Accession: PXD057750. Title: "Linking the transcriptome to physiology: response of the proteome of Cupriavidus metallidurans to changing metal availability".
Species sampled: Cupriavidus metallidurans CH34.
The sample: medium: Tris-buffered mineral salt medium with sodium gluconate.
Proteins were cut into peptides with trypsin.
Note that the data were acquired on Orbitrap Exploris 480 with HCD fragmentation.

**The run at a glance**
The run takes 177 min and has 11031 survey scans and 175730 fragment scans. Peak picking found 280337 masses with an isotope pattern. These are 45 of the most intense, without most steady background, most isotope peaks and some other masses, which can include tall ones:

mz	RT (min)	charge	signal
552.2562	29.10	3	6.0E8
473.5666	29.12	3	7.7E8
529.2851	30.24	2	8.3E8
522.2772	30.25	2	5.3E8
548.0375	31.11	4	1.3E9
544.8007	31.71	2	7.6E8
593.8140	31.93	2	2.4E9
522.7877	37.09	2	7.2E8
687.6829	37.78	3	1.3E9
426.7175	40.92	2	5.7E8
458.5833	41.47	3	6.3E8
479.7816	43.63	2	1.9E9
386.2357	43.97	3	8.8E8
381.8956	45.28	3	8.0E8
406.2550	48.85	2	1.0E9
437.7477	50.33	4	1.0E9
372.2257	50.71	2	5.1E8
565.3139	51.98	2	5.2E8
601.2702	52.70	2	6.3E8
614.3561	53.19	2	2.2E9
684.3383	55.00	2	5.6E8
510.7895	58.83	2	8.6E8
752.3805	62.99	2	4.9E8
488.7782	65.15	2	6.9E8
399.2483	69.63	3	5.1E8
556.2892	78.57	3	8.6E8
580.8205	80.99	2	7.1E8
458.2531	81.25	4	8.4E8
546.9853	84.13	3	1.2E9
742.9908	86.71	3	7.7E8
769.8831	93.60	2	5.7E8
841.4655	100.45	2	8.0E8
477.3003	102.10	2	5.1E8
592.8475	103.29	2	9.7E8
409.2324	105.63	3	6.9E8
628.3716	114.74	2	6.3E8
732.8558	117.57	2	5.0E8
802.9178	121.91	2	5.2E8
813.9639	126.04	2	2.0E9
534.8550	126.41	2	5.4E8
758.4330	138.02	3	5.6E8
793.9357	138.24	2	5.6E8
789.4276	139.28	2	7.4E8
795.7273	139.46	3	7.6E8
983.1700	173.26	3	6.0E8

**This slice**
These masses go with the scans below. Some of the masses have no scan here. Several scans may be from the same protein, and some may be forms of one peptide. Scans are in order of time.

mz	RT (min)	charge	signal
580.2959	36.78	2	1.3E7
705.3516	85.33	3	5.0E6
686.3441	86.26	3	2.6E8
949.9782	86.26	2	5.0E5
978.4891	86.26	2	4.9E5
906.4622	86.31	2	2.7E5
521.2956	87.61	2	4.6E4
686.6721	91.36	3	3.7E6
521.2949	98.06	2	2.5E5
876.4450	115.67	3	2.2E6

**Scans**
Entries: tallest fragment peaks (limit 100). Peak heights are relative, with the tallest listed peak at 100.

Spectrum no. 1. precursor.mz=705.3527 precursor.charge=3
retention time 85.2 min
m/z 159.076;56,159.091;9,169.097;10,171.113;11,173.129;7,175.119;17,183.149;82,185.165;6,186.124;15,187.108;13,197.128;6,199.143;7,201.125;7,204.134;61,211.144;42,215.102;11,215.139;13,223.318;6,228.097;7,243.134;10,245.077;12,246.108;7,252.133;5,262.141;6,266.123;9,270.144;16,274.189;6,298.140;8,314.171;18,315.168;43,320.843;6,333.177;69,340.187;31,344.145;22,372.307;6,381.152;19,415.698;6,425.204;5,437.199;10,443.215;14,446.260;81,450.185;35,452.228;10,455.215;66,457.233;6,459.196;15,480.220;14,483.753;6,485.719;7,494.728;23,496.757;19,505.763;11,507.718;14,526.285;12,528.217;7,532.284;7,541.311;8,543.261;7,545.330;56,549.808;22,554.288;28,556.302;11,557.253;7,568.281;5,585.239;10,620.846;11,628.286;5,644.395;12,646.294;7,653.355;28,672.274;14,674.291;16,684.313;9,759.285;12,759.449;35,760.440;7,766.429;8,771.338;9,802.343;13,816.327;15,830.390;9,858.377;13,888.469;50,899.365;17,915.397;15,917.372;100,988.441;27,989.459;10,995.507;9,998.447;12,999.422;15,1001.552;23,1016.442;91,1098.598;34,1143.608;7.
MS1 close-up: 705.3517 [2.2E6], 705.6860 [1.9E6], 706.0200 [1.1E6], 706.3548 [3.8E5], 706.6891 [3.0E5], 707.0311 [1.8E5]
Candidates, best first:
1. TGSSGFHQDVPLEDVVIEK(+57.02)	75%
2. other	25%
Ions assigned:
- 159.08: b2
- 183.15: internal-PL-CO
- 186.12: y1-H2O
- 187.11: y1-NH3
- 197.13: internal-VP
- 199.14: internal-VV
- 204.13: y1
- 211.14: internal-PL
- 215.10: internal-DV
- 215.14: internal-LE-CO
- 228.10: b3-H2O
- 243.13: internal-LE
- 245.08: internal-ED
- 246.11: b3
- 266.12: internal-HQ
- 314.17: internal-DVV
- 315.17: y2-H2O
- 333.18: y2
- 340.19: internal-PLE
- 344.15: internal-EDV
- 381.15: internal-HQD
- 443.22: internal-EDVV
- 446.26: y3
- 450.19: b9-H2O++
- 455.22: internal-PLED
- 459.20: b9++
- 480.22: internal-HQDV
- 528.22: internal-FHQD
- 545.33: y4
- 549.81: y9++
- 557.25: b11++
- 644.40: y5
- 646.29: a7
- 674.29: b7
- 802.34: b8
- 888.47: y7
- 899.37: b9-H2O
- 917.37: b9
- 988.44: a10
- 999.42: b10-NH3
- 1001.55: y8
- 1016.44: b10
- 1098.60: y9

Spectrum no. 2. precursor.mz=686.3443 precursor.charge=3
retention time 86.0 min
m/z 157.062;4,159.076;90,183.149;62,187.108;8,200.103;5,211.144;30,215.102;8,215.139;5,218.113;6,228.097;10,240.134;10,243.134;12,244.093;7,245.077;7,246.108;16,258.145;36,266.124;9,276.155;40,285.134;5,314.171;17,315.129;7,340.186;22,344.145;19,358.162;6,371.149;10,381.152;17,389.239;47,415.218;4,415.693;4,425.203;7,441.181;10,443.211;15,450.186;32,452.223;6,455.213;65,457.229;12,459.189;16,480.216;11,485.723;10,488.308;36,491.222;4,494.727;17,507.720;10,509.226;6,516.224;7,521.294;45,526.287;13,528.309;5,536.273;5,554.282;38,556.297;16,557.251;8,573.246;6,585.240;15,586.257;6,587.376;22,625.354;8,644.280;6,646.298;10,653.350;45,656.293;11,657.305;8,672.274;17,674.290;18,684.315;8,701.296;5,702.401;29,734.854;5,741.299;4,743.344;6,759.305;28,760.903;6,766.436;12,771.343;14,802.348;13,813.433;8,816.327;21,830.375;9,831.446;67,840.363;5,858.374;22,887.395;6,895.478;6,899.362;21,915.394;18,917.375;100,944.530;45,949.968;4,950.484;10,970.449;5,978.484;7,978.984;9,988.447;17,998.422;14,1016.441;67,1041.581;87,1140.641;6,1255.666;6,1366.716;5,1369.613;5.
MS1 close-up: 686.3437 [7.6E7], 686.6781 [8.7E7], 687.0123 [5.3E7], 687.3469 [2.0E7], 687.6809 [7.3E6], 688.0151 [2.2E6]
Candidates, best first:
1. TGSSGFHQDVPLEDVVIEK	99%
Ions assigned:
- 159.08: b2
- 183.15: internal-PL-CO
- 187.11: internal-DV-CO
- 211.14: internal-PL
- 215.10: internal-DV
- 215.14: internal-LE-CO
- 218.11: a3
- 228.10: b3-H2O
- 243.13: internal-LE
- 244.09: internal-QD
- 245.08: internal-ED
- 246.11: b3
- 258.15: y2-H2O
- 266.12: internal-HQ
- 276.16: y2
- 285.13: internal-FH
- 314.17: internal-DVV
- 315.13: b4-H2O
- 340.19: internal-PLE
- 344.15: internal-EDV
- 358.16: internal-LED
- 381.15: internal-HQD
- 389.24: y3
- 443.21: internal-EDVV
- 450.19: b9-H2O++
- 455.21: internal-PLED
- 457.23: internal-LEDV
- 459.19: b9++
- 480.22: internal-HQDV
- 488.31: y4
- 521.29: y9++
- 554.28: internal-PLEDV
- 557.25: b11++
- 587.38: y5
- 646.30: a7
- 653.35: internal-PLEDVV
- 674.29: b7
- 702.40: y6
- 760.90: y13++
- 802.35: b8
- 813.43: y7-H2O
- 831.45: y7
- 899.36: b9-H2O
- 917.38: b9
- 944.53: y8
- 949.97: y17++
- 978.48: y18++
- 978.98: y18++ iso1
- 988.45: a10
- 998.42: b10-H2O
- 1016.44: b10
- 1041.58: y9
- 1140.64: y10
- 1255.67: y11
- 1366.72: y12-NH3

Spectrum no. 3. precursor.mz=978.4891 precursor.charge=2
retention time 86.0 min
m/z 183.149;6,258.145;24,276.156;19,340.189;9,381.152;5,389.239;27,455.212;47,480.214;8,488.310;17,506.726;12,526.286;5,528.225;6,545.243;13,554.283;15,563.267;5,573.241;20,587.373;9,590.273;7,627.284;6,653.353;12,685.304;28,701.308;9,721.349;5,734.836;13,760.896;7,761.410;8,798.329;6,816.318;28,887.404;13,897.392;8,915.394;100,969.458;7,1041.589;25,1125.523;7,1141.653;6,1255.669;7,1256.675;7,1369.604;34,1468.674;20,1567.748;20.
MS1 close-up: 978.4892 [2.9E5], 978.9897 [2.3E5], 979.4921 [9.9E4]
Relative to scan 2, this peptide measures about 101.05 Da lighter. The two peak together, so the shorter may have broken off the longer in the ion source. Shared peaks include that scan's y2, y3, y4, y5, y9, y11 and y13++. Shifted by that mass, divided by the ion's charge: scan 2's b7 to 573.24 (b6 here), b8 to 701.31 (b7 here), b9 to 816.32 (b8 here), b10 to 915.39 (b9 here), b11++ to 506.73 (b10++ here).
Candidates, best first:
1. GSSGFHQDVPLEDVVIEK	99%
Ions assigned:
- 258.15: y2-H2O
- 276.16: y2
- 340.19: internal-PLE
- 381.15: internal-HQD
- 389.24: y3
- 455.21: internal-PLED
- 488.31: y4
- 506.73: b10++
- 545.24: a6
- 554.28: internal-PLEDV
- 563.27: b11++
- 573.24: b6
- 587.37: y5
- 653.35: internal-PLEDVV
- 685.30: b13++
- 701.31: b7
- 734.84: b14++
- 760.90: y13++
- 798.33: b8-H2O
- 816.32: b8
- 887.40: a9
- 897.39: b9-H2O
- 915.39: b9
- 1041.59: y9
- 1125.52: b11
- 1255.67: y11
- 1256.68: y11 iso1
- 1369.60: b13
- 1468.67: b14
- 1567.75: b15

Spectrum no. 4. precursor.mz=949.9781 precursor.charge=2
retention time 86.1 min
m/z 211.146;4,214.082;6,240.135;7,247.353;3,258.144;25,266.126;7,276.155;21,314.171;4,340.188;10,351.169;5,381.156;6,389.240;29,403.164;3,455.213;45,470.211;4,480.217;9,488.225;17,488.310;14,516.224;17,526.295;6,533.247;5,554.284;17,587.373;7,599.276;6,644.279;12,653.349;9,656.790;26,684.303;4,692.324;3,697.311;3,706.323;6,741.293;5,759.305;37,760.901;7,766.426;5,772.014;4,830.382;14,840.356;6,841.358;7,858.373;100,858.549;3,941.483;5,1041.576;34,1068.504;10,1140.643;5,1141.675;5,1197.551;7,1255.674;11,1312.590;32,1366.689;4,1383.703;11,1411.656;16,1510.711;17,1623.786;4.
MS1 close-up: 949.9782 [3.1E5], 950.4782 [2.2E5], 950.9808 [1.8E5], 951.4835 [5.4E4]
Compared with scan 3, this peptide measures about 57.02 Da lighter. The two peak together, so the shorter may have broken off the longer in the ion source. Recurring here: scan 3's y2, y3, y4, y5, y9, y11 and y13++. Moved by the same mass: scan 3's b6 to 516.22 (b5 here), b7 to 644.28 (b6 here), b8 to 759.31 (b7 here), b9 to 858.37 (b8 here), b11 to 1068.50 (b10 here).
Candidates, best first:
1. SSGFHQDVPLEDVVIEK	99%
Ions assigned:
- 211.15: internal-PL
- 214.08: b3-H2O
- 258.14: y2-H2O
- 266.13: internal-HQ
- 276.16: y2
- 314.17: internal-DVV
- 340.19: internal-PLE
- 389.24: y3
- 455.21: internal-PLED
- 470.21: internal-GFHQ
- 480.22: internal-HQDV
- 488.23: a5
- 488.31: y4
- 516.22: b5
- 554.28: internal-PLEDV
- 587.37: y5
- 599.28: b11++
- 644.28: b6
- 653.35: internal-PLEDVV
- 656.79: b12++
- 697.31: b13-H2O++
- 706.32: b13++
- 741.29: b7-H2O
- 759.31: b7
- 760.90: y13++
- 830.38: a8
- 840.36: b8-H2O
- 841.36: b8-NH3
- 858.37: b8
- 941.48: prec-NH3++
- 1041.58: y9
- 1068.50: b10
- 1140.64: y10
- 1197.55: b11
- 1255.67: y11
- 1312.59: b12
- 1366.69: y12-NH3
- 1411.66: b13
- 1510.71: b14
- 1623.79: b15

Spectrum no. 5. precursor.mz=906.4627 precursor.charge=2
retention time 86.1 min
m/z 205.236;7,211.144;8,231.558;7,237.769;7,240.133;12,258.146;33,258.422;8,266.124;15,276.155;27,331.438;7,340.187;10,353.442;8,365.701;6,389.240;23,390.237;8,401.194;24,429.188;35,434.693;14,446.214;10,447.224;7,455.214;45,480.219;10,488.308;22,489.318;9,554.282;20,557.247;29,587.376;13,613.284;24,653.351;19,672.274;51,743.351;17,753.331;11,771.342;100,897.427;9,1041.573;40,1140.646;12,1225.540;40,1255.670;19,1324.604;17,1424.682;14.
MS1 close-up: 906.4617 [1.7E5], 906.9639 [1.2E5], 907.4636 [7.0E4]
Against scan 4, the neutral mass is about 87.03 Da lighter. Recurring here: that scan's y2, y3, y4, y5, y9, y10 and y11. Moved by the same mass: scan 4's b5 to 429.19 (b4 here), b6 to 557.25 (b5 here), b7 to 672.27 (b6 here), b8 to 771.34 (b7 here), b12 to 1225.54 (b11 here).
Candidates, best first:
1. SGFHQDVPLEDVVIEK	99%
Ions assigned:
- 211.14: internal-PL
- 258.15: y2-H2O
- 266.12: internal-HQ
- 276.16: y2
- 340.19: internal-PLE
- 389.24: y3
- 401.19: a4
- 429.19: b4
- 455.21: internal-PLED
- 480.22: internal-HQDV
- 488.31: y4
- 554.28: internal-PLEDV
- 557.25: b5
- 587.38: y5
- 613.28: b11++
- 653.35: internal-PLEDVV
- 672.27: b6
- 743.35: a7
- 753.33: b7-H2O
- 771.34: b7
- 1041.57: y9
- 1140.65: y10
- 1225.54: b11
- 1255.67: y11
- 1324.60: b12

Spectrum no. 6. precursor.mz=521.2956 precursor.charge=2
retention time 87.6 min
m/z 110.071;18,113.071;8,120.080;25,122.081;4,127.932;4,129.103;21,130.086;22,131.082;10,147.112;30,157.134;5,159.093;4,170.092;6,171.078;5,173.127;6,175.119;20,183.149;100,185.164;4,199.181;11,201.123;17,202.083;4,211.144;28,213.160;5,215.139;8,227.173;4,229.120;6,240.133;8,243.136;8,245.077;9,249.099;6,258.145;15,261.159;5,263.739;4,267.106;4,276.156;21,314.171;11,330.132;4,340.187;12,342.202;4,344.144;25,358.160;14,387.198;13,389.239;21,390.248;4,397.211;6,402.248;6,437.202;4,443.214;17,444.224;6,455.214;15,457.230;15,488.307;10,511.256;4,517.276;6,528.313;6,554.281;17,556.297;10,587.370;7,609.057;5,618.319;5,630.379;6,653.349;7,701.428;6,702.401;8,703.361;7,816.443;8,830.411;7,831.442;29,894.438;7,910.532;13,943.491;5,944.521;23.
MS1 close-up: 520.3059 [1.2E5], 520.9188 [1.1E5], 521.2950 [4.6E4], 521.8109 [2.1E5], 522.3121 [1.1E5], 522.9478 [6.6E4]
Compared with scan 5, this peptide measures about 770.33 Da lighter. Shared peaks include scan 5's y2, y3, y4 and y5. Moved by the same mass: that scan's b11 to 455.21 (b4 here), b12 to 554.28 (b5 here).
Candidates, best first:
1. PLEDVVIEK	99%
Ions assigned:
- 129.10: y1-H2O
- 130.09: y1-NH3
- 147.11: y1
- 183.15: a2
- 185.16: internal-VI-CO
- 211.14: b2
- 213.16: internal-VI
- 215.14: internal-LE-CO
- 243.14: internal-LE
- 245.08: internal-ED
- 258.15: y2-H2O
- 276.16: y2
- 314.17: internal-DVV
- 340.19: b3
- 342.20: internal-VIE
- 344.14: internal-EDV
- 358.16: internal-LED
- 389.24: y3
- 437.20: b4-H2O
- 443.21: internal-EDVV
- 455.21: b4
- 457.23: internal-LEDV
- 488.31: y4
- 554.28: b5
- 587.37: y5
- 653.35: b6
- 702.40: y6
- 831.44: y7
- 944.52: y8

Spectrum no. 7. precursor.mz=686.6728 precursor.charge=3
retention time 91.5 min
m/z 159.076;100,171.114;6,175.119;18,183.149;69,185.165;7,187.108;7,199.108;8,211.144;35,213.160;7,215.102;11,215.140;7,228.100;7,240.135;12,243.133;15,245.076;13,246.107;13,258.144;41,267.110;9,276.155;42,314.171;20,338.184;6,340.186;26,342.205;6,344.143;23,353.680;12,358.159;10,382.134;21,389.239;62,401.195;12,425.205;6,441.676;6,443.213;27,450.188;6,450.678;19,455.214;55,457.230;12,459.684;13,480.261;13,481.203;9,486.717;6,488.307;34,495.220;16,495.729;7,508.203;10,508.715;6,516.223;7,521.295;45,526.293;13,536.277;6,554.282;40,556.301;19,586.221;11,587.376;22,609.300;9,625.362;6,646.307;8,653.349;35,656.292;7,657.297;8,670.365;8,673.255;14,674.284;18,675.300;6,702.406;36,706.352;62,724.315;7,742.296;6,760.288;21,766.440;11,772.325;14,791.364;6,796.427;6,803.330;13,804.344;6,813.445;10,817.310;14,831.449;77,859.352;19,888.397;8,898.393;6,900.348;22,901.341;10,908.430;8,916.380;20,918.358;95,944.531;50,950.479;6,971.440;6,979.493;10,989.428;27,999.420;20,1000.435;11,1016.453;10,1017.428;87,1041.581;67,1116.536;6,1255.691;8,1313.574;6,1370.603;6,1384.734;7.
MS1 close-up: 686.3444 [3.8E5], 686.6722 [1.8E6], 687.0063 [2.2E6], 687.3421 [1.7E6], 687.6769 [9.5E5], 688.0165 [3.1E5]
Against scan 2, this peptide measures about 0.99 Da heavier. The peaks in common include scan 2's y4, y5, y6, y7, y8, y9, y9++ and y11. Moved by the same mass, divided by the ion's charge: scan 2's b8 to 803.33, b9 to 918.36, b9++ to 459.68, b10 to 1017.43, y17++ to 950.48.
Candidates, best first:
1. TGSSGFHQ(+0.98)DVPLEDVVIEK	98%
Ions assigned:
- 159.08: b2
- 183.15: internal-PL-CO
- 185.17: internal-VI-CO
- 187.11: internal-DV-CO
- 211.14: internal-PL
- 213.16: internal-VI
- 215.10: internal-DV
- 215.14: internal-LE-CO
- 228.10: b3-H2O
- 243.13: internal-LE
- 245.08: internal-Q(+0.98)D
- 246.11: b3
- 258.14: y2-H2O
- 267.11: internal-HQ(+0.98)
- 276.16: y2
- 314.17: internal-DVV
- 340.19: internal-PLE
- 342.21: internal-VIE
- 344.14: internal-Q(+0.98)DV
- 358.16: internal-LED
- 382.13: internal-HQ(+0.98)D
- 389.24: y3
- 443.21: internal-EDVV
- 450.68: b9-H2O++
- 455.21: internal-PLED
- 457.23: internal-LEDV
- 459.68: b9++
- 481.20: internal-HQ(+0.98)DV
- 488.31: y4
- 521.30: y9++
- 554.28: internal-PLEDV
- 587.38: y5
- 653.35: internal-PLEDVV
- 674.28: b7
- 702.41: y6
- 803.33: b8
- 813.45: y7-H2O
- 831.45: y7
- 900.35: b9-H2O
- 901.34: b9-NH3
- 918.36: b9
- 944.53: y8
- 950.48: y17++
- 989.43: a10
- 999.42: b10-H2O
- 1017.43: b10
- 1041.58: y9
- 1255.69: y11
- 1384.73: y12

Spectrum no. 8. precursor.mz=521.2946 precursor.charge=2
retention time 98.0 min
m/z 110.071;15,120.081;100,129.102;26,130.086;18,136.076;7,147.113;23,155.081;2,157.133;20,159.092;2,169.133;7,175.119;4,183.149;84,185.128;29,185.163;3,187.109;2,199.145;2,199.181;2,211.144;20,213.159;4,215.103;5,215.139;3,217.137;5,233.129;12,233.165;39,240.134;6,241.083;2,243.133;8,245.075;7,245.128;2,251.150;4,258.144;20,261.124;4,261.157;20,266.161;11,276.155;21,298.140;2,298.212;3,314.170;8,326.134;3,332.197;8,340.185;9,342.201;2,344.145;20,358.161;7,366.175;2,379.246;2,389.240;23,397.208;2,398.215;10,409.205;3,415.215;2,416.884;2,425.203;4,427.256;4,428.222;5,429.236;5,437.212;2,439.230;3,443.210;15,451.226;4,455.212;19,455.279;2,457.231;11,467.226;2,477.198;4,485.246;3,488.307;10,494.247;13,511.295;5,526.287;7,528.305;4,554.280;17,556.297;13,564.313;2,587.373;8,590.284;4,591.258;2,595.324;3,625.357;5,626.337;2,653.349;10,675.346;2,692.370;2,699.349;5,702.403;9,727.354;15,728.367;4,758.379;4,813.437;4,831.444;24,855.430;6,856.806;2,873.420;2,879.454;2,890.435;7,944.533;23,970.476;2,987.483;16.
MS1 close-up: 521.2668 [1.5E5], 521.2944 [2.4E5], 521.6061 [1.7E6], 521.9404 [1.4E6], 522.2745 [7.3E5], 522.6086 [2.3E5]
The same precursor as scan 6, but 10 min later. Recurring here: that scan's y1, y2, y3, y4, y5, y6, y7 and y8.
Candidates, best first:
1. PLEDVVIEK	99%
Ions assigned:
- 129.10: y1-H2O
- 130.09: y1-NH3
- 147.11: y1
- 183.15: a2
- 211.14: b2
- 258.14: y2-H2O
- 276.16: y2
- 314.17: internal-DVV
- 326.13: internal-EDV-H2O
- 340.19: b3
- 342.20: internal-VIE
- 344.15: internal-EDV
- 358.16: internal-LED
- 389.24: y3
- 427.26: internal-DVVI
- 443.21: internal-EDVV
- 455.21: b4
- 457.23: internal-LEDV
- 488.31: y4
- 526.29: a5
- 554.28: b5
- 587.37: y5
- 625.36: a6
- 653.35: b6
- 702.40: y6
- 813.44: y7-H2O
- 831.44: y7
- 944.53: y8

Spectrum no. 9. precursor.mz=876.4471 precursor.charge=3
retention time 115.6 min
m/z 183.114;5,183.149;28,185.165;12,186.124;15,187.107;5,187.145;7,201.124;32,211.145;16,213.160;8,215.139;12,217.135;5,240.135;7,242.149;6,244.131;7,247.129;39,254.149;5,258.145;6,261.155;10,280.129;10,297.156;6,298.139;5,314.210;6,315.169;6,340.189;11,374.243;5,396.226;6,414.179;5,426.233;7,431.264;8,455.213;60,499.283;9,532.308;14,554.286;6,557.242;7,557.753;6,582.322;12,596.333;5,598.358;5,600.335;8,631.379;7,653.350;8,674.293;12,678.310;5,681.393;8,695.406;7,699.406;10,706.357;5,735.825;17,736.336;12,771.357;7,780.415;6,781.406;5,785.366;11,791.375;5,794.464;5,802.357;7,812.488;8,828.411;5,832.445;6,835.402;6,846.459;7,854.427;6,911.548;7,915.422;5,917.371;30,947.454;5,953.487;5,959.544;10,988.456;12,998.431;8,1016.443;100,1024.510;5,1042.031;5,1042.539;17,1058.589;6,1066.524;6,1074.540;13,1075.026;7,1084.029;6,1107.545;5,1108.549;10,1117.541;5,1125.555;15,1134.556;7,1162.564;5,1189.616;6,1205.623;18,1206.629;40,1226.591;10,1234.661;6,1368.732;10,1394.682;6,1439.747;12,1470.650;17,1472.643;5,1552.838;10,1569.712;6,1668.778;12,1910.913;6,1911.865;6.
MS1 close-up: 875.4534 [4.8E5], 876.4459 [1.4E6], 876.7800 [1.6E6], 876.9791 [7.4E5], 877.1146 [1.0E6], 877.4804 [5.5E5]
Relative to scan 2, the neutral mass is about 570.31 Da heavier. The peaks in common include that scan's b7, b8, b9, b10 and b11++. Shifted by that mass: scan 2's y2 to 846.46 (y7 here), y3 to 959.54 (y8 here).
Candidates, best first:
1. TGSSGFHQDVPLEDVVIEK(+57.02)ATIVE	85%
2. other	15%
Ions assigned:
- 247.13: y2
- 340.19: internal-PLE
- 455.21: internal-PLED
- 532.31: y5
- 554.29: internal-PLEDV
- 557.24: b11++
- 653.35: internal-PLEDVV
- 674.29: b7
- 678.31: b13++
- 699.41: y6-H2O
- 735.83: b14++
- 785.37: b15++
- 802.36: b8
- 846.46: y7
- 917.37: b9
- 947.45: b18-NH3++
- 959.54: y8
- 998.43: b10-H2O
- 1016.44: b10
- 1058.59: y9
- 1075.03: b20-H2O++
- 1084.03: b20++
- 1125.56: b21-H2O++
- 1134.56: b21++
- 1226.59: b12
- 1470.65: b14
- 1569.71: b15
- 1668.78: b16
- 1910.91: b18

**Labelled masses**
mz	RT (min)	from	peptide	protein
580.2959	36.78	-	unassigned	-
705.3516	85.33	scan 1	TGSSGFHQDVPLEDVVIEK(+57.02) (uncertain)	ppiB, if the peptide is right
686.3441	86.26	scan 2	TGSSGFHQDVPLEDVVIEK	ppiB
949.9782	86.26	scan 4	SSGFHQDVPLEDVVIEK	ppiB
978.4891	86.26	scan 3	GSSGFHQDVPLEDVVIEK	ppiB
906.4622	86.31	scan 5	SGFHQDVPLEDVVIEK	ppiB
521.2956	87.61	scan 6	PLEDVVIEK	ppiB
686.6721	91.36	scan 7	TGSSGFHQ(+0.98)DVPLEDVVIEK	ppiB
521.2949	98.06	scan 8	PLEDVVIEK	ppiB
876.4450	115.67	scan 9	TGSSGFHQDVPLEDVVIEK(+57.02)ATIVE	ppiB

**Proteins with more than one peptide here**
- Scans 2, 3, 4, 5, 6, 7, 8 and 9: 6 peptides of Peptidyl-prolyl cis-trans isomerase (ppiB, Q1LPF8). These scans cover residues 143-166 of its 166 residues. Scan 1 may belong here too.